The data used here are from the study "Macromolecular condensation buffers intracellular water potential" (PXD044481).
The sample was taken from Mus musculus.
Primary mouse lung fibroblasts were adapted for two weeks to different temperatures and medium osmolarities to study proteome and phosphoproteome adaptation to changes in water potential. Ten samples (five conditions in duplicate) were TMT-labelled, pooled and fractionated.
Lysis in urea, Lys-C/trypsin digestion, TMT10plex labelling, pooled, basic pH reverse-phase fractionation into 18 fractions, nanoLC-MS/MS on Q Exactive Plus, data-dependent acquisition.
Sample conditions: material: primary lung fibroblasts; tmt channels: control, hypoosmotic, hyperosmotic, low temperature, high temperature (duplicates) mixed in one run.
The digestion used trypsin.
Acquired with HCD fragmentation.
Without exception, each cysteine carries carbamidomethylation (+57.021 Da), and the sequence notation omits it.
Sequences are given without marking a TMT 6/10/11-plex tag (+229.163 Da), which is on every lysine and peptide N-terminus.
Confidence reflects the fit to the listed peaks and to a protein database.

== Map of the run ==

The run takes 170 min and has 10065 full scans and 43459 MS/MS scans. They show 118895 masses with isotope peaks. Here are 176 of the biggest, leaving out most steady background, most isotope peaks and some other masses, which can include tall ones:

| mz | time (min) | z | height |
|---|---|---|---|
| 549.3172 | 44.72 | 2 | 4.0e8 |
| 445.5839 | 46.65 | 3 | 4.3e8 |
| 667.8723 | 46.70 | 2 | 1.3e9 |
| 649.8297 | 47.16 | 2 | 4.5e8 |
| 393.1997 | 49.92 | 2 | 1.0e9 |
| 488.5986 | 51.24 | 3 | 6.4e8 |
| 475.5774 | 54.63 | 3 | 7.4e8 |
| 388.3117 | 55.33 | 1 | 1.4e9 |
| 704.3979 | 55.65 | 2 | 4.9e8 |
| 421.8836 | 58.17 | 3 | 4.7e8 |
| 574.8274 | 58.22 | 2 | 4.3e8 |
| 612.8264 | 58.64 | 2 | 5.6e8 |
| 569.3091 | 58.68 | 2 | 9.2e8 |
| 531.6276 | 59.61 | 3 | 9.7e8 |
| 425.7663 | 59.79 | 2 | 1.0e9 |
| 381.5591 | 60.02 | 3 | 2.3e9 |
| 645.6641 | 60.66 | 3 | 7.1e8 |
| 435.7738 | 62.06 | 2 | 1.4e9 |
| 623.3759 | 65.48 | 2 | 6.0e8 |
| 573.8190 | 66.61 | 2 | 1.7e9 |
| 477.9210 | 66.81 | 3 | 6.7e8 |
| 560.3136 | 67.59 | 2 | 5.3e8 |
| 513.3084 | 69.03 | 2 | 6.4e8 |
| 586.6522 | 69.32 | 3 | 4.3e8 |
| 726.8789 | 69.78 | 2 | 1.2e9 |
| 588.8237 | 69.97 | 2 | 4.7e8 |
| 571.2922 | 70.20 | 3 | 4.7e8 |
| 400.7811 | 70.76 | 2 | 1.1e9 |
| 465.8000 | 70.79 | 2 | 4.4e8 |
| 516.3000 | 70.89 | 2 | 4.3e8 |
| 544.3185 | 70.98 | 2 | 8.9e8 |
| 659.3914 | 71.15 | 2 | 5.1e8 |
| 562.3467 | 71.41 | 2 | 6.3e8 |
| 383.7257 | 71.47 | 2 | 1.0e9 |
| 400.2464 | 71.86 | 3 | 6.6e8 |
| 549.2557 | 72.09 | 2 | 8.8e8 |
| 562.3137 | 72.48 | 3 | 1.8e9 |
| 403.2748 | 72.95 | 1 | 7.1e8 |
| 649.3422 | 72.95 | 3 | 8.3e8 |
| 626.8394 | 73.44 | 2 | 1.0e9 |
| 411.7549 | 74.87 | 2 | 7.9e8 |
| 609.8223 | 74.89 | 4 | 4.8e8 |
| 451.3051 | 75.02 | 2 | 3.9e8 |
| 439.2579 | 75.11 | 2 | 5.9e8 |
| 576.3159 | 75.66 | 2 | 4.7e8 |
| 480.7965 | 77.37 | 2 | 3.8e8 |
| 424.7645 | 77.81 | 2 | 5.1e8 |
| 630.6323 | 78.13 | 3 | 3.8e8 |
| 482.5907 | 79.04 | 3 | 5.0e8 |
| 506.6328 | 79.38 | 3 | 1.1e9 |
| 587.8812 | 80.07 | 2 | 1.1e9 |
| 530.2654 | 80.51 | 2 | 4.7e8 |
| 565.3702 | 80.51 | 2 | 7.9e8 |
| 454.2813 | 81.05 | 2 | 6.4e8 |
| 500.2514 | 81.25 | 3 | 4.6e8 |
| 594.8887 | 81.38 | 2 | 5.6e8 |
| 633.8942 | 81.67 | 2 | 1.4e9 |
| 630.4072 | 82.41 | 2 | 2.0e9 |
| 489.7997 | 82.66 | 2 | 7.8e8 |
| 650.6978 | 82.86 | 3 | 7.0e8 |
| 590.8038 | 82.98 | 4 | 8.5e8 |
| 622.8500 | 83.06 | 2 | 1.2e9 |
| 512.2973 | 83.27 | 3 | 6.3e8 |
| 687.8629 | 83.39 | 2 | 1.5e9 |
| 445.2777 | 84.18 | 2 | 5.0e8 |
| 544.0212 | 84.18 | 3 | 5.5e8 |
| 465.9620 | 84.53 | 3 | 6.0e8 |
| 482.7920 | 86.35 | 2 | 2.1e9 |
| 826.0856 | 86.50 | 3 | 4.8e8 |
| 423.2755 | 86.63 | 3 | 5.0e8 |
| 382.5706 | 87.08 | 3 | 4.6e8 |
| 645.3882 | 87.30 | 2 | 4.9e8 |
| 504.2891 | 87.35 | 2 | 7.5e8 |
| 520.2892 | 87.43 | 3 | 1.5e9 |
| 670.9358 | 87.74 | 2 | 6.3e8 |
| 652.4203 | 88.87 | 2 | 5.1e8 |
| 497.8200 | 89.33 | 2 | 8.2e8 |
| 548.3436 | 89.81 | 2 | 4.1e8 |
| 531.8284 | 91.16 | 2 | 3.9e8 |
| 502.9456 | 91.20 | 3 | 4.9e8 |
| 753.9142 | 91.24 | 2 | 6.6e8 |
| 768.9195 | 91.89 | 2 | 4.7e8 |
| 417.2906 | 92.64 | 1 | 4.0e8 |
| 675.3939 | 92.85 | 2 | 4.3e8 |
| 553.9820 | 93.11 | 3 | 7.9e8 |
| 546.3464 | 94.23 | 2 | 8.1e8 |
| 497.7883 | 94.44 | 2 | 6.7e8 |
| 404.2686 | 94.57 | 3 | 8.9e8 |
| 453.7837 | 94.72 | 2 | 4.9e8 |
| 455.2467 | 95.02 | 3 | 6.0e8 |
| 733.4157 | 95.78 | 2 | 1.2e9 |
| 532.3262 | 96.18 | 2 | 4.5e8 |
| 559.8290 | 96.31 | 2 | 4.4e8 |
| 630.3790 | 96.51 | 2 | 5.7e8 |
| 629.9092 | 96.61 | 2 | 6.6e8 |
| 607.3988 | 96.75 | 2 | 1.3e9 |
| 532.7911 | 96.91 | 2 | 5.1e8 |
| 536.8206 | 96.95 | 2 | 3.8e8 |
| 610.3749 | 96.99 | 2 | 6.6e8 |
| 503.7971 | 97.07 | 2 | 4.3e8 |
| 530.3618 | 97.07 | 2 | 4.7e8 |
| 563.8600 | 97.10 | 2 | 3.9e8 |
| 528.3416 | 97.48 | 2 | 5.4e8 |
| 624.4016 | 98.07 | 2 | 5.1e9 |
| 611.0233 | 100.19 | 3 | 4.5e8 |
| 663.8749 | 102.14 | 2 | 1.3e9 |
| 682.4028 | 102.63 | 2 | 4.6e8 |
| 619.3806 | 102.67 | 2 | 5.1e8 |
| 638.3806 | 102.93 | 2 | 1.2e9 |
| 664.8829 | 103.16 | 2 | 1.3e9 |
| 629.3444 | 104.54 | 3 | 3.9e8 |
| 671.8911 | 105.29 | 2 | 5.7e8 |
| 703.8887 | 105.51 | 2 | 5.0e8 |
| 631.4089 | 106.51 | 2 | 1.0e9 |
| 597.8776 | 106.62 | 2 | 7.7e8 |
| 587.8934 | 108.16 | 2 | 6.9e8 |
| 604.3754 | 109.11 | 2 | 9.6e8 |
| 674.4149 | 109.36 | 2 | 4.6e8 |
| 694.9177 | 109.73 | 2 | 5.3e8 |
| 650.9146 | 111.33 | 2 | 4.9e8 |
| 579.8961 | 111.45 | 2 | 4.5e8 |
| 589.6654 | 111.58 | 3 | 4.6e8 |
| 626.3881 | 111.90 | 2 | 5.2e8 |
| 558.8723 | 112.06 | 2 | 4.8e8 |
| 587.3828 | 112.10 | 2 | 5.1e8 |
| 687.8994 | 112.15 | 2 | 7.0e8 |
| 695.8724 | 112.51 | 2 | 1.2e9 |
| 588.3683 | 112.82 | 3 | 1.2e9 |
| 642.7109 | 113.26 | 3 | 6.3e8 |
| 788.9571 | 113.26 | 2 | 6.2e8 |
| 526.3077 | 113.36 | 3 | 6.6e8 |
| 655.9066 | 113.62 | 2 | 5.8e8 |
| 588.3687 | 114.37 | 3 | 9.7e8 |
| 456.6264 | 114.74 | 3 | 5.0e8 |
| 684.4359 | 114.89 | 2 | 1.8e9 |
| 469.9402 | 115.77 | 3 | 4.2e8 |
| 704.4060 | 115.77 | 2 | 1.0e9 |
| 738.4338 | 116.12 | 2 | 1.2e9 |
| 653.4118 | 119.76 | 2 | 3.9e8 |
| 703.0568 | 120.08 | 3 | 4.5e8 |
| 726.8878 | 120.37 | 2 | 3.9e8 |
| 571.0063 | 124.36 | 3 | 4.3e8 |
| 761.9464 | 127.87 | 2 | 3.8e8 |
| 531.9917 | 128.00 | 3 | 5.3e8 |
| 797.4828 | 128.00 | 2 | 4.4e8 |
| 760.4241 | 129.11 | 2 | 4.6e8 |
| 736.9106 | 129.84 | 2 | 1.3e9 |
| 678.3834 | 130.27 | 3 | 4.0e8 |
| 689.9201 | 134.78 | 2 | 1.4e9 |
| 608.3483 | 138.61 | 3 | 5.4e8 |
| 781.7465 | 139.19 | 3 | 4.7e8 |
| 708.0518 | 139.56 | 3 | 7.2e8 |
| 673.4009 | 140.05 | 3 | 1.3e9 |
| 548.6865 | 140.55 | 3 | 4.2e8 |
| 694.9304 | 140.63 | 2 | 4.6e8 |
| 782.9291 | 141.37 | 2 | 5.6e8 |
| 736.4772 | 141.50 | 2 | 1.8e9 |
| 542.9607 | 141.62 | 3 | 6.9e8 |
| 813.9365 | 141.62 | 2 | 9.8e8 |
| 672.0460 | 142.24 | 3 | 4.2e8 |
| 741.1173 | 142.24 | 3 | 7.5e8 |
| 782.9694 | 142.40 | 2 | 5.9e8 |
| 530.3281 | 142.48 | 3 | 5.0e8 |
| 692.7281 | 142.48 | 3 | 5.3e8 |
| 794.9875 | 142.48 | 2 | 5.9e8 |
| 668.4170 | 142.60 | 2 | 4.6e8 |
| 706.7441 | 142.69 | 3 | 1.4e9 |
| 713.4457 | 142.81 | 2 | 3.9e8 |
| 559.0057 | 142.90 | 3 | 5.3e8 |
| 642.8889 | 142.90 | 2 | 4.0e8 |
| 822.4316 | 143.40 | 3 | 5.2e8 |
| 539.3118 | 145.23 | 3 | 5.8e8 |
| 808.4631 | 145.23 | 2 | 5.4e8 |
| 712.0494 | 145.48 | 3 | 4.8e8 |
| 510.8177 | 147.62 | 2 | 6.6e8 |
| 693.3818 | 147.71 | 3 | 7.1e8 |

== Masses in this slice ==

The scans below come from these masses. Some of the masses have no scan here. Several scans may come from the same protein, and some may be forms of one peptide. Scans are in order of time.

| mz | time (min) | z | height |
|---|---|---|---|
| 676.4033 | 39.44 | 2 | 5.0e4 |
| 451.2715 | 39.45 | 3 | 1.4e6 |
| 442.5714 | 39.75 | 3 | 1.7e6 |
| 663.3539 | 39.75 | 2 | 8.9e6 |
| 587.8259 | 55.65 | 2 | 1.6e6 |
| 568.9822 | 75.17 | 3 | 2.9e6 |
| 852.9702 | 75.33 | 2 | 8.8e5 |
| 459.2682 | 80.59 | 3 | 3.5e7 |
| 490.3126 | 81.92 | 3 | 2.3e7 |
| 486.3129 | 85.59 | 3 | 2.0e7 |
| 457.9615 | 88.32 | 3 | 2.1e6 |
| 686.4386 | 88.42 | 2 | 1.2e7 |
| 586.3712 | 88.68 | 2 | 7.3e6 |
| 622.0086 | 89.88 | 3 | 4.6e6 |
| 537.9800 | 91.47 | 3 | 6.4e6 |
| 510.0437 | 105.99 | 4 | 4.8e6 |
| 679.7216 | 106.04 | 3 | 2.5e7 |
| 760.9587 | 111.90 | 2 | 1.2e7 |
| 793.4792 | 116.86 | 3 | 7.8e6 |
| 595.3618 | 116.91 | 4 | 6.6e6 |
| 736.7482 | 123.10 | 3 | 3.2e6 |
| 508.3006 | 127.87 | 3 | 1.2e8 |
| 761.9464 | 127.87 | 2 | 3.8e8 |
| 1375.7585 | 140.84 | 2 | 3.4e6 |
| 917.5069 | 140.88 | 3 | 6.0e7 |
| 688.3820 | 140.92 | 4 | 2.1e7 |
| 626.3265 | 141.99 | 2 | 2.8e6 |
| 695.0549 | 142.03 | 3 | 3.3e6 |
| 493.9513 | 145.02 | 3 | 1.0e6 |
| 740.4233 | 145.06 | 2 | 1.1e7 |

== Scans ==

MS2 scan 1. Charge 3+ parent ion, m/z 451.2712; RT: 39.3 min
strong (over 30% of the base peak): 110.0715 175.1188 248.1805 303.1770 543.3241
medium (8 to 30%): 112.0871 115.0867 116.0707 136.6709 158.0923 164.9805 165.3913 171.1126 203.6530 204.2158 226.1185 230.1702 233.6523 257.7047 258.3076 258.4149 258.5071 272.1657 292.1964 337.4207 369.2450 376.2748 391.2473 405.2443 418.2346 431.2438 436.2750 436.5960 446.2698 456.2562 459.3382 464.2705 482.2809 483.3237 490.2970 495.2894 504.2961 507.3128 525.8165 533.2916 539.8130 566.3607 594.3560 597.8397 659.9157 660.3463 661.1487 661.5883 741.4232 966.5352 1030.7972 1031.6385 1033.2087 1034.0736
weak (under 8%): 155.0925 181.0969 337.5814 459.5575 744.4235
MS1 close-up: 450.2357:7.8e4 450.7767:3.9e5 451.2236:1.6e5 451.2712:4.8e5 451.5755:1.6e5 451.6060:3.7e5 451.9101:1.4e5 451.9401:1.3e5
Annotation:
- 175.1188: y1
- 446.2698: y4
- 543.3241: y5
- 272.1657: y5++
- 741.4232: y7
- 966.5352: y9
- 483.3237: b2
- 405.2443: b5++
- 504.2961: b7++
- 539.8130: b8++
- 158.0923: y1-NH3
- 233.6523: b2-NH3++
- 594.3560: b3-NH3
- 495.2894: b7-H2O++
- 112.0871: Imm-R-NH3
- 230.1702: intact tag
Plausible peptides:
1. RPQPTPTAVR: secure
Source protein: BTB/POZ domain-containing protein KCTD15 (Kctd15, Q8K0E1)

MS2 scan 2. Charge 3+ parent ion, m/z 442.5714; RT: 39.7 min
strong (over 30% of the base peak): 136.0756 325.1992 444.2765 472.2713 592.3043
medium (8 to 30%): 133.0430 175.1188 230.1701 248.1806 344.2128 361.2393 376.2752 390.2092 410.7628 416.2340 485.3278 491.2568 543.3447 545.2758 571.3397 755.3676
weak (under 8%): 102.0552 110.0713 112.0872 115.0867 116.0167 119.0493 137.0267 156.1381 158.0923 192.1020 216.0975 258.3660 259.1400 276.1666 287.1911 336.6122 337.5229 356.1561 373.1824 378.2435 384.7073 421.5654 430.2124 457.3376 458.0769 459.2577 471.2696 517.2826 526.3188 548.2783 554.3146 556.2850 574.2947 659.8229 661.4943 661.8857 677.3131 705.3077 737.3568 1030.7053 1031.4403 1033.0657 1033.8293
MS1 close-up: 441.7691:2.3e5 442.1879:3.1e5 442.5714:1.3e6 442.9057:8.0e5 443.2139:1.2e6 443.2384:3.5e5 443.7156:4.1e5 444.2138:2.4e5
Annotation:
- 175.1188: y1
- 276.1666: y2
- 390.2092: y3
- 491.2568: y4
- 592.3043: y5
- 755.3676: y6
- 287.1911: b1
- 344.2128: b2
- 472.2713: b3
- 571.3397: b4
- 158.0923: y1-NH3
- 259.1400: y2-NH3
- 373.1824: y3-NH3
- 574.2947: y5-H2O
- 737.3568: y6-H2O
- 554.3146: b4-NH3
- 444.2765: a3
- 543.3447: a4
- 216.0975: internal TN
- 112.0872: Imm-R-NH3
- 136.0756: Imm-Y
- 230.1701: intact tag
Plausible peptides:
1. GGQVYTTNTR: secure
Source protein: SEC24 homolog D, COPII coat complex component (Sec24d, Q6NXL1)

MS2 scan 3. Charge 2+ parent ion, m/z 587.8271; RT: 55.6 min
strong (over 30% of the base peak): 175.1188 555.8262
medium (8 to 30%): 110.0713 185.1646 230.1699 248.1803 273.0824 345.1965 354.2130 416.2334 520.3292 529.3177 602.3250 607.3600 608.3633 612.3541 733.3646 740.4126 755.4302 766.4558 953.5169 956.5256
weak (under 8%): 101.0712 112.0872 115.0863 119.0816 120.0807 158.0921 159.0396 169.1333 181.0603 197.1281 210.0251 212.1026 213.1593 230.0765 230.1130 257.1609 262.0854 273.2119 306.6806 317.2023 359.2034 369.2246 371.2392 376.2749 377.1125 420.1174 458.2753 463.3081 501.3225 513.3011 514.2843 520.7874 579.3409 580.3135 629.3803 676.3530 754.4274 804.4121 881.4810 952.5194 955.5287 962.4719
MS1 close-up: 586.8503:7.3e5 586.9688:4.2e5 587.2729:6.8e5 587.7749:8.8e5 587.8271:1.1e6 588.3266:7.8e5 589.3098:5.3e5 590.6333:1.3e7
Annotation:
- 175.1188: y1
- 371.2392: y3
- 345.1965: b1
- 416.2334: b2
- 529.3177: b3
- 676.3530: b4
- 804.4121: b5
- 158.0921: y1-NH3
- 257.1609: y2-NH3
- 354.2130: y3-NH3
- 766.4558: y7-CH4SO
- 612.3541: b4-CH4SO
- 740.4126: b5-CH4SO
- 317.2023: a1
- 501.3225: a3
- 555.8262: precursor-CH4SO++
- 101.0712: Imm-Q
- 112.0872: Imm-R-NH3
- 230.1699: intact tag
Plausible peptides:
1. DALM(+15.99)QPVR: secure
Source protein: Vacuolar protein sorting-associated protein 4B (Vps4b, P46467)

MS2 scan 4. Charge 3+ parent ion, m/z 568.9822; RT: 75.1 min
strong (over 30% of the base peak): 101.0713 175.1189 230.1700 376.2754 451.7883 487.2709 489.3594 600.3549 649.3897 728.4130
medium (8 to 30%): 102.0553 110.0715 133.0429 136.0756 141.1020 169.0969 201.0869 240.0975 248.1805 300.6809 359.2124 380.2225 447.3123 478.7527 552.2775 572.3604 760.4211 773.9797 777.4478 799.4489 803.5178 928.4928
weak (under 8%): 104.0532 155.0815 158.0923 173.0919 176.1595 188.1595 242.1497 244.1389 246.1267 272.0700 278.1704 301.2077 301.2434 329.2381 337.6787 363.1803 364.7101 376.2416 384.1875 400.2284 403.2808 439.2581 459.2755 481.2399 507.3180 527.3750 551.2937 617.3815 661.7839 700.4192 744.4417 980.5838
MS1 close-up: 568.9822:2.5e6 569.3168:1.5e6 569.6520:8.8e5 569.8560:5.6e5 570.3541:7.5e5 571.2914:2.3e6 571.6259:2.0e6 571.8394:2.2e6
Annotation:
- 376.2754: y1
- 489.3594: y2
- 649.3897: y3
- 777.4478: y4
- 359.2124: b1
- 487.2709: b2
- 600.3549: b3
- 728.4130: b4
- 799.4489: b5
- 928.4928: b6
- 760.4211: y4-NH3
- 459.2755: a2
- 572.3604: a3
- 700.4192: a4
- 173.0919: internal AE-CO
- 201.0869: internal AE
- 242.1497: internal QI
- 101.0713: Imm-Q
- 102.0553: Imm-E
- 133.0429: Imm-C(cam)
- 230.1700: intact tag
Plausible peptides:
1. EQIQAEQCLK: secure
Source protein: Rab GTPase-binding effector protein 1 (Rabep1, O35551)

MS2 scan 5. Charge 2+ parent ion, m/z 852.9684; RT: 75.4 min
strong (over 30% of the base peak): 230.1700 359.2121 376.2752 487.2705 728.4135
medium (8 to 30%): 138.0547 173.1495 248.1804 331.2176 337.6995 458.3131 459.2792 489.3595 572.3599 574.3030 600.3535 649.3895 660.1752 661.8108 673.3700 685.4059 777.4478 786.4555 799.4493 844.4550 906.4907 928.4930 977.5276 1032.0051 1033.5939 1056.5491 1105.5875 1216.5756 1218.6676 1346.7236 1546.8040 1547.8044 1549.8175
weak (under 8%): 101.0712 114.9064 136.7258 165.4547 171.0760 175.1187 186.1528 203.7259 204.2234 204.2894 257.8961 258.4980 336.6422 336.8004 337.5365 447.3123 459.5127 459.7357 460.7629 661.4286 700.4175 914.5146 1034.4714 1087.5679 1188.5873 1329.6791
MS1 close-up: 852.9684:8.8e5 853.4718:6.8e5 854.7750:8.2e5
The same neutral mass as scan 4, at another charge and at about the same time. Shared peaks include that scan's b3, b4, b5, b6, y1, y2, y3 and y4.
Annotation:
- 376.2752: y1
- 489.3595: y2
- 649.3895: y3
- 777.4478: y4
- 906.4907: y5
- 977.5276: y6
- 1105.5875: y7
- 1218.6676: y8
- 1346.7236: y9
- 359.2121: b1
- 487.2705: b2
- 600.3535: b3
- 728.4135: b4
- 799.4493: b5
- 928.4930: b6
- 1056.5491: b7
- 1216.5756: b8
- 1087.5679: y7-H2O
- 331.2176: a1
- 459.2792: a2
- 572.3599: a3
- 700.4175: a4
- 1188.5873: a8
- 844.4550: precursor-NH3++
- 101.0712: Imm-Q
- 230.1700: intact tag
Plausible peptides:
1. EQIQAEQCLK: secure
Source protein: Rab GTPase-binding effector protein 1 (Rabep1, O35551)

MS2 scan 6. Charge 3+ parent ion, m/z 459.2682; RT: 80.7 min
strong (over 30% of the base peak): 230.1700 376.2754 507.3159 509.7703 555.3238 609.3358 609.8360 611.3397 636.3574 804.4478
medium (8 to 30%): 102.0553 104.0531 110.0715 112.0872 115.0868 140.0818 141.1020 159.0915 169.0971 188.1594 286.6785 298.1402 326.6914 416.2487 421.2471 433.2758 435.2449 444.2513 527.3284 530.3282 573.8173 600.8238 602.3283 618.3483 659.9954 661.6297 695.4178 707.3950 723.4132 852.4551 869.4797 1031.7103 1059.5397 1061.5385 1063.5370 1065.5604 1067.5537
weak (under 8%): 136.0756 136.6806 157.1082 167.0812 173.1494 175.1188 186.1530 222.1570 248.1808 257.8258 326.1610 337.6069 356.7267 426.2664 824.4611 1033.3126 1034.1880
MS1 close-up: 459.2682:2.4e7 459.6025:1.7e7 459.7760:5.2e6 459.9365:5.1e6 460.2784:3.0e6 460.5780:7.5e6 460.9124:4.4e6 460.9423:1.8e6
Annotation:
- 376.2754: y1
- 507.3159: y2
- 636.3574: y3
- 707.3950: y4
- 804.4478: y5
- 416.2487: b1
- 286.6785: b2++
- 869.4797: b5
- 435.2449: b5++
- 618.3483: y3-H2O
- 555.3238: b2-NH3
- 326.6914: b3-NH3++
- 723.4132: b4-NH3
- 852.4551: b5-NH3
- 298.1402: internal PAE
- 102.0553: Imm-E
- 104.0531: Imm-M
- 112.0872: Imm-R-NH3
- 159.0915: Imm-W
- 230.1700: intact tag
Plausible peptides:
1. WRPAEMK: secure
Source protein: Ubiquitin carboxyl-terminal hydrolase 47 (Usp47, Q8BY87)

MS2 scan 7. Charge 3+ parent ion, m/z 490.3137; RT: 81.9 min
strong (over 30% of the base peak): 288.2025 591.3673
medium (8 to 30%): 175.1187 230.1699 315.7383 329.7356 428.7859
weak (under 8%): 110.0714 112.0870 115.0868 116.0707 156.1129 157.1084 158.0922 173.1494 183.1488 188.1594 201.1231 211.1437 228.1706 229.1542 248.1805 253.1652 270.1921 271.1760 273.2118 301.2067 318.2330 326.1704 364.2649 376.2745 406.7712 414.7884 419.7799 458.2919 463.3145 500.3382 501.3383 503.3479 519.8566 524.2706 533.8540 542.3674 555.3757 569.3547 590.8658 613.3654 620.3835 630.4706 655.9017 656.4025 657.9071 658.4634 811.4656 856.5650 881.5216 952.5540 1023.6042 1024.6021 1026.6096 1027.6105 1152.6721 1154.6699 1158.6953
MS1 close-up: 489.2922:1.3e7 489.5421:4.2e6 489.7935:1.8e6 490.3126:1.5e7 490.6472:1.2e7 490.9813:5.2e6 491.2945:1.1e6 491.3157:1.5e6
Annotation:
- 175.1187: y1
- 288.2025: y2
- 613.3654: y5
- 811.4656: y7
- 301.2067: b1
- 658.4634: b2
- 329.7356: b2++
- 856.5650: b4
- 428.7859: b4++
- 533.8540: b6++
- 591.3673: b7++
- 157.1084: y1-H2O
- 158.0922: y1-NH3
- 270.1921: y2-H2O
- 271.1760: y2-NH3
- 419.7799: b4-H2O++
- 273.2118: a1
- 630.4706: a2
- 183.1488: internal PL-CO
- 211.1437: internal PL
- 326.1704: internal PLD
- 524.2706: internal PTPLD
- 112.0870: Imm-R-NH3
- 230.1699: intact tag
Plausible peptides:
1. AKPTPLDLR: secure
Source protein: GRB2-associated-binding protein 2 (Gab2, Q9Z1S8)

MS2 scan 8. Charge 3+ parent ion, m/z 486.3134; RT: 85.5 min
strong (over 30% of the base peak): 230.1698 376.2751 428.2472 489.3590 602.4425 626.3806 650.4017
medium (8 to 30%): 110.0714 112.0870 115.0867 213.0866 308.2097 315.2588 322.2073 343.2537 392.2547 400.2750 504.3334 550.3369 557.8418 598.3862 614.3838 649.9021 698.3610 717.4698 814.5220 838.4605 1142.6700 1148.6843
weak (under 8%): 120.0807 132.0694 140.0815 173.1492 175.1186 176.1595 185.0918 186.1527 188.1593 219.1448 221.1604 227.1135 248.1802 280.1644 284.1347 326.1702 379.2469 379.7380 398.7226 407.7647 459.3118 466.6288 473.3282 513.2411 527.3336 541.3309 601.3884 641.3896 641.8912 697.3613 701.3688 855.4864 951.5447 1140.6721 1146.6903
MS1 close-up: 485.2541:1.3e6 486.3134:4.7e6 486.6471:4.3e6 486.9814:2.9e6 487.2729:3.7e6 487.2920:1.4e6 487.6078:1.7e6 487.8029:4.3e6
Annotation:
- 376.2751: y1
- 489.3590: y2
- 602.4425: y3
- 717.4698: y4
- 814.5220: y5
- 407.7647: y5++
- 557.8418: y8++
- 343.2537: b1
- 400.2750: b2
- 322.2073: b4++
- 855.4864: b6
- 428.2472: b6++
- 541.3309: b8++
- 626.3806: b4-NH3
- 838.4605: b6-NH3
- 951.5447: b7-NH3
- 315.2588: a1
- 459.3118: a3
- 185.0918: internal PD-CO
- 213.0866: internal PD
- 326.1702: internal PDL
- 112.0870: Imm-R-NH3
- 230.1698: intact tag
Plausible peptides:
1. LGSRPDLIK: secure
Source protein: Inactive hydroxysteroid dehydrogenase-like protein 1 (Hsdl1, Q8BTX9)

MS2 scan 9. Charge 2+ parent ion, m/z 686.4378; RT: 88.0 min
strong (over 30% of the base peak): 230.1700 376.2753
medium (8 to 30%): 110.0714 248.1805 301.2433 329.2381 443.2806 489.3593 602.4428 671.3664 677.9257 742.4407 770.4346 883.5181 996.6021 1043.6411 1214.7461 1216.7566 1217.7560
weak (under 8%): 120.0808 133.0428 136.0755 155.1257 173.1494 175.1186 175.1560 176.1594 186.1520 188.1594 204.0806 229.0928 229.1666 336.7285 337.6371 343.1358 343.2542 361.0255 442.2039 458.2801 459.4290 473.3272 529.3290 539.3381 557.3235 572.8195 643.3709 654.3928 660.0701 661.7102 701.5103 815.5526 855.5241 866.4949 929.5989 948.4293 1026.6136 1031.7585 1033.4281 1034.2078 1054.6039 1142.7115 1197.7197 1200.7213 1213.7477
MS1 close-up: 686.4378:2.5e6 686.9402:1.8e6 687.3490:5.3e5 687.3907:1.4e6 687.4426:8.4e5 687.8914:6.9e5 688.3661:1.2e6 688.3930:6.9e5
Annotation:
- 376.2753: y1
- 489.3593: y2
- 602.4428: y3
- 701.5103: y4
- 815.5526: y5
- 929.5989: y6
- 1043.6411: y7
- 329.2381: b1
- 443.2806: b2
- 557.3235: b3
- 671.3664: b4
- 770.4346: b5
- 883.5181: b6
- 996.6021: b7
- 1026.6136: y7-NH3
- 866.4949: b6-NH3
- 301.2433: a1
- 529.3290: a3
- 643.3709: a4
- 742.4407: a5
- 855.5241: a6
- 677.9257: precursor-NH3++
- 229.0928: internal NN
- 343.1358: internal NNN
- 442.2039: internal NNNV
- 230.1700: intact tag
Plausible peptides:
1. VNNNVLIK: secure
Source protein: Lysophospholipase D GDPD1 (Gdpd1, Q9CRY7)

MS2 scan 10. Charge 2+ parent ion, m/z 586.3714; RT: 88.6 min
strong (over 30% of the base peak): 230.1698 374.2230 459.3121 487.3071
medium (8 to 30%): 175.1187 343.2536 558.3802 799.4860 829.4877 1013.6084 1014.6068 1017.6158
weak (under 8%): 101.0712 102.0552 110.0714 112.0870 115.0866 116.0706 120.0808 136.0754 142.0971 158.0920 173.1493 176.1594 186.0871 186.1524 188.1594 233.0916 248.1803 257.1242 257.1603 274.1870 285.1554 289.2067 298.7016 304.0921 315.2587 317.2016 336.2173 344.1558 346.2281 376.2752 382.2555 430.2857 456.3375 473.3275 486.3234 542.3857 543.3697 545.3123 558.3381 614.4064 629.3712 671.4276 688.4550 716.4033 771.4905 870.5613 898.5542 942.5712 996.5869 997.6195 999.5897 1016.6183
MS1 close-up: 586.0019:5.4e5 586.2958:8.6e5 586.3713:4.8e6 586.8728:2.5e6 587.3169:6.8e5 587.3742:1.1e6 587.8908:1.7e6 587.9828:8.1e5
Annotation:
- 175.1187: y1
- 274.1870: y2
- 558.3381: y5
- 629.3712: y6
- 716.4033: y7
- 829.4877: y8
- 343.2536: b1
- 456.3375: b2
- 543.3697: b3
- 614.4064: b4
- 671.4276: b5
- 799.4860: b6
- 898.5542: b7
- 997.6195: b8
- 158.0920: y1-NH3
- 257.1603: y2-NH3
- 315.2587: a1
- 771.4905: a6
- 870.5613: a7
- 257.1242: internal AGQ
- 285.1554: internal GQV
- 344.1558: internal SAGQ
- 101.0712: Imm-Q
- 112.0870: Imm-R-NH3
- 230.1698: intact tag
Plausible peptides:
1. LLSAGQVVR: secure
Source protein: Hemicentin-1 (Hmcn1, D3YXG0)

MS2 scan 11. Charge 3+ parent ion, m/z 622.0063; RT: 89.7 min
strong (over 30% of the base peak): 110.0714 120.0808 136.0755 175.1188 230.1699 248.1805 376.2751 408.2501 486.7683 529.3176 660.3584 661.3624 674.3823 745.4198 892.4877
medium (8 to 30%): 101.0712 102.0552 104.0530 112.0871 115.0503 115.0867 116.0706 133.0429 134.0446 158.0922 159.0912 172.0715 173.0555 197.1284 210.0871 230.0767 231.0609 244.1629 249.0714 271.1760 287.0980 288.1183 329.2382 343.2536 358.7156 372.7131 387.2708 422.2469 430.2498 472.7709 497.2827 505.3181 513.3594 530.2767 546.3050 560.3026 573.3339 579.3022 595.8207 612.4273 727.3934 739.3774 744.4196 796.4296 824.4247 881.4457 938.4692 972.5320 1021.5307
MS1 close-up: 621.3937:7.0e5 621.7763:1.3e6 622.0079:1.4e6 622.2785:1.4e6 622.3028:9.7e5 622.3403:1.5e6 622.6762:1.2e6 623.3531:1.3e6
Annotation:
- 175.1188: y1
- 387.2708: y3
- 573.3339: y5
- 674.3823: y6
- 745.4198: y7
- 892.4877: y8
- 1021.5307: y9
- 744.4196: b4
- 372.7131: b4++
- 422.2469: b5++
- 972.5320: b6
- 486.7683: b6++
- 560.3026: b7++
- 595.8207: b8++
- 739.3774: b11++
- 158.0922: y1-NH3
- 271.1760: y2-NH3
- 727.3934: b4-NH3
- 288.1183: internal TGE
- 101.0712: Imm-Q
- 102.0552: Imm-E
- 112.0871: Imm-R-NH3
- 120.0808: Imm-F
- 230.1699: intact tag
Plausible peptides:
1. RETQVEFATGEVLR: secure
Source protein: Hemicentin-1 (Hmcn1, D3YXG0)

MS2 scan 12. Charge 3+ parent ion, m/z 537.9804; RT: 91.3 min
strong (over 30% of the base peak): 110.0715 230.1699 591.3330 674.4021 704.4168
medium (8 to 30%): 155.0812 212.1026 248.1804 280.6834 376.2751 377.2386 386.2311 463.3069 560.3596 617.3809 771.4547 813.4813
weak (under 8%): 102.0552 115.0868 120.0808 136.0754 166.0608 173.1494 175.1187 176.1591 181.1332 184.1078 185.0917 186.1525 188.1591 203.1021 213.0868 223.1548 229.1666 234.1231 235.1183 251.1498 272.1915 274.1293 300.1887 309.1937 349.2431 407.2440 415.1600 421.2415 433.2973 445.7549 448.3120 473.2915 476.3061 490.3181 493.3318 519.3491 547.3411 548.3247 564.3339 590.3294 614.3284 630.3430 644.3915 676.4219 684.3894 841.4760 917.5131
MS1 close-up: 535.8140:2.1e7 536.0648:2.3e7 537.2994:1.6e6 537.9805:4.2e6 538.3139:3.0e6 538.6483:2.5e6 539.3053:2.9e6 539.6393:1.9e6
Annotation:
- 376.2751: y1
- 463.3069: y2
- 560.3596: y3
- 280.6834: y3++
- 617.3809: y4
- 309.1937: y4++
- 674.4021: y5
- 771.4547: y6
- 386.2311: y6++
- 377.2386: b1
- 476.3061: b2
- 591.3330: b3
- 704.4168: b4
- 841.4760: b5
- 421.2415: b5++
- 223.1548: y2-H2O++
- 300.1887: y4-H2O++
- 445.7549: y7-H2O++
- 349.2431: a1
- 448.3120: a2
- 676.4219: a4
- 813.4813: a5
- 155.0812: internal PG
- 185.0917: internal PS
- 212.1026: internal PGG
- 235.1183: internal HP
- 251.1498: internal LH
- 110.0715: Imm-H
- 120.0808: Imm-F
- 230.1699: intact tag
Plausible peptides:
1. FVDLHPGGPSK: secure
Source protein: Sulfite oxidase, mitochondrial (Suox, Q8R086)

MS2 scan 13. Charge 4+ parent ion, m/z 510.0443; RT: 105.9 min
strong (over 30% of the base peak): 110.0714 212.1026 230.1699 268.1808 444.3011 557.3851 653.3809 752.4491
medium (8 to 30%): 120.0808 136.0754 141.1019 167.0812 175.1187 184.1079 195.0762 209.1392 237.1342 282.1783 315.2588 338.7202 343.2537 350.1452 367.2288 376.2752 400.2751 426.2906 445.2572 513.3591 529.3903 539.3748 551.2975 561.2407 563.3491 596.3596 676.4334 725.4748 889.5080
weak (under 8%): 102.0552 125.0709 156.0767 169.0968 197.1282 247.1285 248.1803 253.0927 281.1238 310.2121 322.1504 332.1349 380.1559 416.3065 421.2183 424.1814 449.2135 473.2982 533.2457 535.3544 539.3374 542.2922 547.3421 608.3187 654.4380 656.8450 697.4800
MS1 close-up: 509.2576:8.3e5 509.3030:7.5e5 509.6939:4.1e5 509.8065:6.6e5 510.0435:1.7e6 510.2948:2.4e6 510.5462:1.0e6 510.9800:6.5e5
Annotation:
- 376.2752: y1
- 539.3374: y2
- 596.3596: y3
- 653.3809: y4
- 752.4491: y5
- 889.5080: y6
- 445.2572: y6++
- 551.2975: y8++
- 608.3187: y9++
- 656.8450: y10++
- 343.2537: b1
- 444.3011: b2
- 557.3851: b3
- 654.4380: b4
- 725.4748: b5
- 542.2922: y8-H2O++
- 426.2906: b2-H2O
- 539.3748: b3-H2O
- 315.2588: a1
- 416.3065: a2
- 529.3903: a3
- 697.4800: a5
- 141.1019: internal PA-CO
- 169.0968: internal PA
- 184.1079: internal PN-CO
- 209.1392: internal HV-CO
- 212.1026: internal PN
- 237.1342: internal HV
- 253.0927: internal DH
- 282.1783: internal LPA
- 350.1452: internal PDH
- 424.1814: internal PNPD
- 449.2135: internal PDHV
- 561.2407: internal PNPDH
- 110.0714: Imm-H
- 136.0754: Imm-Y
- 230.1699: intact tag
Plausible peptides:
1. ITLPAPNPDHVGGYK: secure
Source protein: Electrogenic aspartate/glutamate antiporter SLC25A13, mitochondrial (Slc25a13, Q9QXX4)

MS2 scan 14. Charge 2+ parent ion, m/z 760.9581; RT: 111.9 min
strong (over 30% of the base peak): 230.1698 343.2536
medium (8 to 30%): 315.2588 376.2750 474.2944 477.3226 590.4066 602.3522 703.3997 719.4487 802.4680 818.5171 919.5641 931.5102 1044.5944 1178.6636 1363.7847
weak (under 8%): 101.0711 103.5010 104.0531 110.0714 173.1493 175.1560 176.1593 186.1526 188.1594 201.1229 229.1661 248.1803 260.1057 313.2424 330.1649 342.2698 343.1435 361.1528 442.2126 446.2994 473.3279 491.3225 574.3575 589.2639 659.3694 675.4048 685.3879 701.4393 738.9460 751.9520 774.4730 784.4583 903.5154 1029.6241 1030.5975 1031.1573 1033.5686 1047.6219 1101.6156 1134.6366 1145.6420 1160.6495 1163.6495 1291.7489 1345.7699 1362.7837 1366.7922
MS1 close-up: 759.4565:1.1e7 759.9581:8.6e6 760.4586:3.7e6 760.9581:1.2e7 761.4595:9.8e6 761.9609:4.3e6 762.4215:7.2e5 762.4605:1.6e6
Annotation:
- 376.2750: y1
- 477.3226: y2
- 590.4066: y3
- 719.4487: y4
- 818.5171: y5
- 919.5641: y6
- 1047.6219: y7
- 1178.6636: y8
- 343.2536: b1
- 474.2944: b2
- 602.3522: b3
- 703.3997: b4
- 802.4680: b5
- 931.5102: b6
- 1044.5944: b7
- 1145.6420: b8
- 701.4393: y4-H2O
- 1030.5975: y7-NH3
- 1160.6495: y8-H2O
- 685.3879: b4-H2O
- 784.4583: b5-H2O
- 315.2588: a1
- 446.2994: a2
- 574.3575: a3
- 675.4048: a4
- 774.4730: a5
- 903.5154: a6
- 751.9520: precursor-H2O++
- 201.1229: internal TV
- 260.1057: internal MQ
- 330.1649: internal TVE
- 343.1435: internal MQT-H2O
- 361.1528: internal MQT
- 101.0711: Imm-Q
- 104.0531: Imm-M
- 230.1698: intact tag
Plausible peptides:
1. IMQTVEITK: secure
Source protein: Septin-4 (Septin4, P28661)

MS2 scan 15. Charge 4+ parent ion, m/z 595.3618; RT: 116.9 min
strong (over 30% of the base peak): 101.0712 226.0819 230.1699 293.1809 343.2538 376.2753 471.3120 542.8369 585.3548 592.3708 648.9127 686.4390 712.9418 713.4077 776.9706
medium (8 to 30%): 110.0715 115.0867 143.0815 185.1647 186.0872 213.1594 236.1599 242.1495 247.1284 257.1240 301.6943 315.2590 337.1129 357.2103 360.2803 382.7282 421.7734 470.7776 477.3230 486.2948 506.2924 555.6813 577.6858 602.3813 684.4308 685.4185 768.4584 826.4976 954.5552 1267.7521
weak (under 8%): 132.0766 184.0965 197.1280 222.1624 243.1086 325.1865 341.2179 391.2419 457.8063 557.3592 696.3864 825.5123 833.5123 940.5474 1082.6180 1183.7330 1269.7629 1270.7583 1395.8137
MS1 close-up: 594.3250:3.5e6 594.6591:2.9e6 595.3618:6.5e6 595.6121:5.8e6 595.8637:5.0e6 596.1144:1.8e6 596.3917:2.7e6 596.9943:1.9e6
Annotation:
- 376.2753: y1
- 686.4390: y4
- 421.7734: y5++
- 486.2948: y6++
- 542.8369: y7++
- 1183.7330: y8
- 592.3708: y8++
- 648.9127: y9++
- 684.4308: y10++
- 712.9418: y11++
- 776.9706: y12++
- 833.5123: y13++
- 343.2538: b1
- 471.3120: b2
- 585.3548: b3
- 713.4077: b4
- 826.4976: b5
- 954.5552: b6
- 1082.6180: b8
- 825.5123: y5-NH3
- 768.4584: y12-NH3++
- 696.3864: b4-NH3
- 315.2590: a1
- 557.3592: a3
- 685.4185: a4
- 185.1647: internal IV-CO
- 186.0872: internal QG
- 213.1594: internal IV
- 242.1495: internal QL
- 243.1086: internal QN
- 257.1240: internal QGA
- 341.2179: internal GAIV
- 101.0712: Imm-Q
- 230.1699: intact tag
Plausible peptides:
1. LQNQLQGAIVIERPNVK: secure
Source protein: Vacuolar protein sorting-associated protein 4B (Vps4b, P46467)

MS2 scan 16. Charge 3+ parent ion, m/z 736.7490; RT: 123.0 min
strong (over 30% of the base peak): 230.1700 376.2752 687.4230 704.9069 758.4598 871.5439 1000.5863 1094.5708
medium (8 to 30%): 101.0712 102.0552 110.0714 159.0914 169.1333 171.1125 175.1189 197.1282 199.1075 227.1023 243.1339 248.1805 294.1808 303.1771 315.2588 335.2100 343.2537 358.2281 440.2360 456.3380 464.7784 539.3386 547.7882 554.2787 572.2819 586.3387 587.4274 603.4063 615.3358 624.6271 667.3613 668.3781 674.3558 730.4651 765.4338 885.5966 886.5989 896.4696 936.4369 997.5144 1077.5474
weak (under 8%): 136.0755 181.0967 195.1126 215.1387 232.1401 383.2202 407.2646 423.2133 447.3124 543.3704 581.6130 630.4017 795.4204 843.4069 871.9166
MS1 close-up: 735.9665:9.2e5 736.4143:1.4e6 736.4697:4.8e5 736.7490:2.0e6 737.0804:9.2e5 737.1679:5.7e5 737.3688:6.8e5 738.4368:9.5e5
Annotation:
- 175.1189: y1
- 232.1401: y2
- 303.1771: y3
- 440.2360: y4
- 554.2787: y5
- 667.3613: y6
- 795.4204: y7
- 896.4696: y8
- 997.5144: y9
- 1094.5708: y10
- 547.7882: y10++
- 343.2537: b1
- 456.3380: b2
- 543.3704: b3
- 630.4017: b4
- 687.4230: b5
- 758.4598: b6
- 871.5439: b7
- 1000.5863: b8
- 423.2133: y4-NH3
- 1077.5474: y10-NH3
- 315.2588: a1
- 730.4651: a6
- 171.1125: internal PT-CO
- 181.0967: internal PT-H2O
- 199.1075: internal PT
- 215.1387: internal IE-CO
- 243.1339: internal IE
- 101.0712: Imm-Q
- 102.0552: Imm-E
- 110.0714: Imm-H
- 230.1700: intact tag
Plausible peptides:
1. ILSSGAIEIPTTQLNHAGR with an M+1 precursor: secure
Source protein: Hemicentin-1 (Hmcn1, D3YXG0)

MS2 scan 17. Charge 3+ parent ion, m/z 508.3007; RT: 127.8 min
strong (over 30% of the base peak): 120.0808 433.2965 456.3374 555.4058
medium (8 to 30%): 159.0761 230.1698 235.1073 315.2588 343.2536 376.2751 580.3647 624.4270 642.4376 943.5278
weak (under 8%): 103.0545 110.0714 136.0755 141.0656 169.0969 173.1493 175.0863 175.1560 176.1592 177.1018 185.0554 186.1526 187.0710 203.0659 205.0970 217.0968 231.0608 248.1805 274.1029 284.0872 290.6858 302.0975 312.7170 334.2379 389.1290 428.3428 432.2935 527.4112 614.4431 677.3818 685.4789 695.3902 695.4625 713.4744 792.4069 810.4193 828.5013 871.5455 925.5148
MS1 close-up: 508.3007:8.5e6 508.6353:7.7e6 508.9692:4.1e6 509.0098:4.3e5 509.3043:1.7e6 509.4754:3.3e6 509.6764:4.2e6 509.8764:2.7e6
Annotation:
- 376.2751: y1
- 433.2965: y2
- 580.3647: y3
- 290.6858: y3++
- 695.3902: y4
- 810.4193: y5
- 343.2536: b1
- 456.3374: b2
- 555.4058: b3
- 642.4376: b4
- 713.4744: b5
- 828.5013: b6
- 943.5278: b7
- 677.3818: y4-H2O
- 792.4069: y5-H2O
- 624.4270: b4-H2O
- 695.4625: b5-H2O
- 925.5148: b7-H2O
- 315.2588: a1
- 428.3428: a2
- 527.4112: a3
- 614.4431: a4
- 685.4789: a5
- 141.0656: internal SA-H2O
- 159.0761: internal SA
- 177.1018: internal FG-CO
- 187.0710: internal AD
- 203.0659: internal DD-CO
- 205.0970: internal FG
- 231.0608: internal DD
- 274.1029: internal SAD
- 302.0975: internal ADD
- 389.1290: internal SADD
- 120.0808: Imm-F
- 230.1698: intact tag
Plausible peptides:
1. LLVSADDFGK: secure
Source protein: Echinoderm microtubule-associated protein-like 2 (Eml2, Q7TNG5)

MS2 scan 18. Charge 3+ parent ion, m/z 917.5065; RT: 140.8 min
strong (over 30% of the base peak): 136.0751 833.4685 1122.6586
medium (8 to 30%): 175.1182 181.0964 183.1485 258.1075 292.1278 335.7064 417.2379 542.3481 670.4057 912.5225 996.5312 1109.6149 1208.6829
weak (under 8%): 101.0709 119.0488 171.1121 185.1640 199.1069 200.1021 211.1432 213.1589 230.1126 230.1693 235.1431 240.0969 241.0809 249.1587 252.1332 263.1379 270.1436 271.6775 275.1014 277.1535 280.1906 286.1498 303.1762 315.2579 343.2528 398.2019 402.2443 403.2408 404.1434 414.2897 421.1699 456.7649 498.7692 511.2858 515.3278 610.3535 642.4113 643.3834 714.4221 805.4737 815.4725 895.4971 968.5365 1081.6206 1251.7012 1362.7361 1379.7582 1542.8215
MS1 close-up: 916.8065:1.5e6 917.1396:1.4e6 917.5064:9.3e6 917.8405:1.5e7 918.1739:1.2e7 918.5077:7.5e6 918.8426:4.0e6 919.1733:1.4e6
Annotation:
- 175.1182: y1
- 303.1762: y2
- 402.2443: y3
- 515.3278: y4
- 643.3834: y5
- 714.4221: y6
- 815.4725: y7
- 912.5225: y8
- 456.7649: y8++
- 1122.6586: y10
- 1251.7012: y11
- 1379.7582: y12
- 1542.8215: y13
- 343.2528: b1
- 414.2897: b2
- 542.3481: b3
- 670.4057: b4
- 833.4685: b5
- 996.5312: b6
- 1109.6149: b7
- 1208.6829: b8
- 286.1498: y2-NH3
- 895.4971: y8-NH3
- 1362.7361: y12-NH3
- 315.2579: a1
- 642.4113: a4
- 805.4737: a5
- 968.5365: a6
- 1081.6206: a7
- 171.1121: internal PT-CO
- 181.0964: internal PT-H2O
- 183.1485: internal PI-CO
- 185.1640: internal LV-CO
- 199.1069: internal PT
- 200.1021: internal AQ
- 211.1432: internal PI
- 213.1589: internal LV
- 230.1126: internal QE-CO
- 235.1431: internal VY-CO
- 240.0969: internal QE-H2O
- 249.1587: internal YL-CO
- 252.1332: internal PTA-H2O
- 258.1075: internal QE
- 263.1379: internal VY
- 270.1436: internal PTA
- 277.1535: internal YL
- 292.1278: internal QY
- 398.2019: internal PTAQ
- 421.1699: internal YQE
- 511.2858: internal PTAQL
- 610.3535: internal PTAQLV
- 101.0709: Imm-Q
- 136.0751: Imm-Y
- 230.1693: intact tag
Plausible peptides:
1. LAQQYYLVYQEPIPTAQLVQR: secure
Source protein: Proteasome subunit alpha type-2 (Psma2, P49722)

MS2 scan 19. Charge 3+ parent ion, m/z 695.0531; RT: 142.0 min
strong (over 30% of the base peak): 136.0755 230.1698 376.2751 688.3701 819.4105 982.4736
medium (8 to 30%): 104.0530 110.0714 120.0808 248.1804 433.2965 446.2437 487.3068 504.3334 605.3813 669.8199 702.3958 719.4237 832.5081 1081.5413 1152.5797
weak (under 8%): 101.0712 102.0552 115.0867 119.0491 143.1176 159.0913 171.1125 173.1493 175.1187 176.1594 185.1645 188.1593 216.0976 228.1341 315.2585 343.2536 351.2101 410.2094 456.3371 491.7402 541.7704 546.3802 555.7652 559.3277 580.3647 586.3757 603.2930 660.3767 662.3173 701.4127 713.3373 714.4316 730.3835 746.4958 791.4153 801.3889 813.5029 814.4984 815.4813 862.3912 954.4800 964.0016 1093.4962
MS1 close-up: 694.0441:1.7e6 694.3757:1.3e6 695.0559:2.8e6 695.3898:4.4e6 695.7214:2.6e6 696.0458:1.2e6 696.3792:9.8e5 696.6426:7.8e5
Annotation:
- 376.2751: y1
- 504.3334: y2
- 605.3813: y3
- 719.4237: y4
- 832.5081: y5
- 446.2437: b2
- 559.3277: b3
- 688.3701: b4
- 819.4105: b5
- 982.4736: b6
- 1081.5413: b7
- 1152.5797: b8
- 487.3068: y2-NH3
- 701.4127: y4-H2O
- 702.3958: y4-NH3
- 351.2101: y4-H2O++
- 814.4984: y5-H2O
- 815.4813: y5-NH3
- 660.3767: a4
- 791.4153: a5
- 954.4800: a6
- 143.1176: internal VA-CO
- 171.1125: internal VA
- 216.0976: internal NT
- 228.1341: internal LN
- 101.0712: Imm-Q
- 102.0552: Imm-E
- 104.0530: Imm-M
- 136.0755: Imm-Y
- 230.1698: intact tag
Plausible peptides:
1. TDLEMYVAVLNTQK: secure
Source protein: Rab GTPase-binding effector protein 1 (Rabep1, O35551)

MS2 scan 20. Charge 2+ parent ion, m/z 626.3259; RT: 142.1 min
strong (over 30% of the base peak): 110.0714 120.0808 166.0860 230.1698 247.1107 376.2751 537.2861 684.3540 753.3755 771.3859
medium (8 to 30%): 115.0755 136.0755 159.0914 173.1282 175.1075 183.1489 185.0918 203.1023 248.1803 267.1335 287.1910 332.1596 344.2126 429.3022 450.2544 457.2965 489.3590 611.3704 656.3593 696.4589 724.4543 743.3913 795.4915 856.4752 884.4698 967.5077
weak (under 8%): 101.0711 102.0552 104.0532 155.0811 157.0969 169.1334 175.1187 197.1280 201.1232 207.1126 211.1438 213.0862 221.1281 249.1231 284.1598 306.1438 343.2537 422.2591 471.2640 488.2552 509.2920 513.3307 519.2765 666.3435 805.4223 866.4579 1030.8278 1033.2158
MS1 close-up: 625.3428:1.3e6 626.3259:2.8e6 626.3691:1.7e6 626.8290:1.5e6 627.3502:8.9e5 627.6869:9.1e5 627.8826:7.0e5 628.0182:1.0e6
Annotation:
- 166.0860: y1
- 267.1335: y2
- 287.1910: b1
- 450.2544: b2
- 537.2861: b3
- 684.3540: b4
- 771.3859: b5
- 884.4698: b6
- 249.1231: y2-H2O
- 519.2765: b3-H2O
- 666.3435: b4-H2O
- 753.3755: b5-H2O
- 866.4579: b6-H2O
- 967.5077: b7-H2O
- 422.2591: a2
- 509.2920: a3
- 656.3593: a4
- 743.3913: a5
- 856.4752: a6
- 173.1282: internal SL-CO
- 175.1075: internal TT-CO
- 185.0918: internal TT-H2O
- 201.1232: internal SL
- 203.1023: internal TT
- 120.0808: Imm-F
- 136.0755: Imm-Y
- 230.1698: intact tag
Plausible peptides:
1. GYSFSLTTF: secure
Source protein: Proteasome subunit alpha type-2 (Psma2, P49722)

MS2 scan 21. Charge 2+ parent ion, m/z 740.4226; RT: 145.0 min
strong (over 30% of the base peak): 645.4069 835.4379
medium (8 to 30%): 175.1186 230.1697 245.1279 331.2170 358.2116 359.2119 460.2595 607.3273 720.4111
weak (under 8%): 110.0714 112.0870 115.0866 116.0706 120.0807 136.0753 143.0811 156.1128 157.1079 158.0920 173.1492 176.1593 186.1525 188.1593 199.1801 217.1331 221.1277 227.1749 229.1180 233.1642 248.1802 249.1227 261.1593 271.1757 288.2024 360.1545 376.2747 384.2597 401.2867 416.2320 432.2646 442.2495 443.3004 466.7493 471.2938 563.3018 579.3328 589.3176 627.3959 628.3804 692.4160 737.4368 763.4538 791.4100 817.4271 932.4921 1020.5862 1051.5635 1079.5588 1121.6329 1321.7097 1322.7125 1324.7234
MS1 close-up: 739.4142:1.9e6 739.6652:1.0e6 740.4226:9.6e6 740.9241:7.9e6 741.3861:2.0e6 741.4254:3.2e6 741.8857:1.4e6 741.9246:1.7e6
Annotation:
- 175.1186: y1
- 288.2024: y2
- 401.2867: y3
- 645.4069: y5
- 1020.5862: y8
- 1121.6329: y9
- 359.2119: b1
- 460.2595: b2
- 607.3273: b3
- 720.4111: b4
- 835.4379: b5
- 932.4921: b6
- 1079.5588: b7
- 157.1079: y1-H2O
- 158.0920: y1-NH3
- 271.1757: y2-NH3
- 384.2597: y3-NH3
- 628.3804: y5-NH3
- 442.2495: b2-H2O
- 589.3176: b3-H2O
- 817.4271: b5-H2O
- 331.2170: a1
- 432.2646: a2
- 579.3328: a3
- 692.4160: a4
- 1051.5635: a7
- 199.1801: internal IL-CO
- 217.1331: internal PF-CO
- 221.1277: internal TF-CO
- 227.1749: internal IL
- 229.1180: internal LD
- 233.1642: internal FL-CO
- 245.1279: internal PF
- 249.1227: internal TF
- 261.1593: internal FL
- 358.2116: internal PFI
- 360.1545: internal DPF
- 471.2938: internal PFIL
- 112.0870: Imm-R-NH3
- 120.0807: Imm-F
- 230.1697: intact tag
Plausible peptides:
1. ETFLDPFILR: secure
Source protein: Receptor-type tyrosine-protein phosphatase gamma (Ptprg, Q05909)

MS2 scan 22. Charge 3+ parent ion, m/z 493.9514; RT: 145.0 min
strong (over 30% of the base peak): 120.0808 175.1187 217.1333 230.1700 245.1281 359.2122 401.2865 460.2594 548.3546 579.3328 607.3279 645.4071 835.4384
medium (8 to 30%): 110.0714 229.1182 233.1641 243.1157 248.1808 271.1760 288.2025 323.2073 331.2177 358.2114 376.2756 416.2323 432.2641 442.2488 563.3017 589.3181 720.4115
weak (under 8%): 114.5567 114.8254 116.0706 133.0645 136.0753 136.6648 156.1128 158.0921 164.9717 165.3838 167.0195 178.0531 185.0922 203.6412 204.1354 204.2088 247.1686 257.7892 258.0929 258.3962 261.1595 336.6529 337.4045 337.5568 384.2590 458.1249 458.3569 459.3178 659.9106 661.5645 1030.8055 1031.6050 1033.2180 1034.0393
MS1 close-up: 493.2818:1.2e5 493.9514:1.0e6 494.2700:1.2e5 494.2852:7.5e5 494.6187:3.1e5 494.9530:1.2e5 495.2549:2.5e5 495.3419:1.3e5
Same neutral mass as scan 21, at another charge and at about the same time. Recurring here: scan 21's b2, b3, b4, b5, y1, y2, y3 and y5.
Annotation:
- 175.1187: y1
- 288.2025: y2
- 401.2865: y3
- 548.3546: y4
- 645.4071: y5
- 323.2073: y5++
- 359.2122: b1
- 460.2594: b2
- 607.3279: b3
- 720.4115: b4
- 835.4384: b5
- 158.0921: y1-NH3
- 271.1760: y2-NH3
- 384.2590: y3-NH3
- 442.2488: b2-H2O
- 589.3181: b3-H2O
- 331.2177: a1
- 432.2641: a2
- 579.3328: a3
- 217.1333: internal PF-CO
- 229.1182: internal LD
- 233.1641: internal FL-CO
- 245.1281: internal PF
- 261.1595: internal FL
- 358.2114: internal PFI
- 120.0808: Imm-F
- 230.1700: intact tag
Plausible peptides:
1. ETFLDPFILR: secure
Source protein: Receptor-type tyrosine-protein phosphatase gamma (Ptprg, Q05909)

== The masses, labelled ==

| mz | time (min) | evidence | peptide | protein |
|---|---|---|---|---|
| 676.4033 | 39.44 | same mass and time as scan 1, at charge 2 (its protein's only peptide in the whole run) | RPQPTPTAVR | Kctd15 (rests on one peptide) |
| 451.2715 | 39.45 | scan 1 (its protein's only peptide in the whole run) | RPQPTPTAVR | Kctd15 (rests on one peptide) |
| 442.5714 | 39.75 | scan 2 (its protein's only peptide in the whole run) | GGQVYTTNTR | Sec24d (rests on one peptide) |
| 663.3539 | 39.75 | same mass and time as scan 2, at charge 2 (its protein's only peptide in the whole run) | GGQVYTTNTR | Sec24d (rests on one peptide) |
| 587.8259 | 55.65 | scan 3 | DALM(+15.99)QPVR | Vps4b |
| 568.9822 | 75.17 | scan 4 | EQIQAEQCLK | Rabep1 |
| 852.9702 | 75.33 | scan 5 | EQIQAEQCLK | Rabep1 |
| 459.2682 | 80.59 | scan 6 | WRPAEMK | Usp47 |
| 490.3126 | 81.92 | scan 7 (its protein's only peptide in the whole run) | AKPTPLDLR | Gab2 (rests on one peptide) |
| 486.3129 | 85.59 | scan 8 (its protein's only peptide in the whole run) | LGSRPDLIK | Hsdl1 (rests on one peptide) |
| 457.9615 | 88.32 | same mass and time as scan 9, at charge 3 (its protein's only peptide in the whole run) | VNNNVLIK | Gdpd1 (rests on one peptide) |
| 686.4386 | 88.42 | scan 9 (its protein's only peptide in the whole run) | VNNNVLIK | Gdpd1 (rests on one peptide) |
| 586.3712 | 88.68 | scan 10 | LLSAGQVVR | Hmcn1 |
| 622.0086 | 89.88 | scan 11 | RETQVEFATGEVLR | Hmcn1 |
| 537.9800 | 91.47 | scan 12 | FVDLHPGGPSK | Suox |
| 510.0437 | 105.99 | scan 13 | ITLPAPNPDHVGGYK | Slc25a13 |
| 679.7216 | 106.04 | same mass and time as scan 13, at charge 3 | ITLPAPNPDHVGGYK | Slc25a13 |
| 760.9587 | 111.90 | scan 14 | IMQTVEITK | Septin4 |
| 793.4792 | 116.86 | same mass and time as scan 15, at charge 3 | LQNQLQGAIVIERPNVK | Vps4b |
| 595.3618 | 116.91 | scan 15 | LQNQLQGAIVIERPNVK | Vps4b |
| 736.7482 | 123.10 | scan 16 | ILSSGAIEIPTTQLNHAGR with an M+1 precursor | Hmcn1 |
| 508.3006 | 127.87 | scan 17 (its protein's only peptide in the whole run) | LLVSADDFGK | Eml2 (rests on one peptide) |
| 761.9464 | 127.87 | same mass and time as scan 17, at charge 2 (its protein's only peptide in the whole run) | LLVSADDFGK | Eml2 (rests on one peptide) |
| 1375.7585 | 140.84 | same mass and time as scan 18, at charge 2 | LAQQYYLVYQEPIPTAQLVQR | Psma2 |
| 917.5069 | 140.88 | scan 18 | LAQQYYLVYQEPIPTAQLVQR | Psma2 |
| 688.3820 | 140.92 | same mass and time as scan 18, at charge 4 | LAQQYYLVYQEPIPTAQLVQR | Psma2 |
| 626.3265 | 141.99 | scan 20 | GYSFSLTTF | Psma2 |
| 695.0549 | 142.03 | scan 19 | TDLEMYVAVLNTQK | Rabep1 |
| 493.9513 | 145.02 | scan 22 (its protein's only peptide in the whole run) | ETFLDPFILR | Ptprg (rests on one peptide) |
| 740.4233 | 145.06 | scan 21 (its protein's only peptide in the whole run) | ETFLDPFILR | Ptprg (rests on one peptide) |

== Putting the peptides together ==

- Scans 3 and 15: 2 peptides of Vacuolar protein sorting-associated protein 4B (Vps4b, P46467). These scans cover residues 116-132 and 347-354 of its 444 residues.
- Scans 4, 5 and 19: 2 peptides of Rab GTPase-binding effector protein 1 (Rabep1, O35551). These scans cover residues 232-245 and 711-720 of its 862 residues.
- Scans 10, 11 and 16: 3 peptides of Hemicentin-1 (Hmcn1, D3YXG0). These scans cover residues 3390-3398, 3945-3963 and 4956-4969 of its 5634 residues.
- Scans 18 and 20: 2 peptides of Proteasome subunit alpha type-2 (Psma2, P49722). These scans cover residues 5-13 and 93-113 of its 234 residues.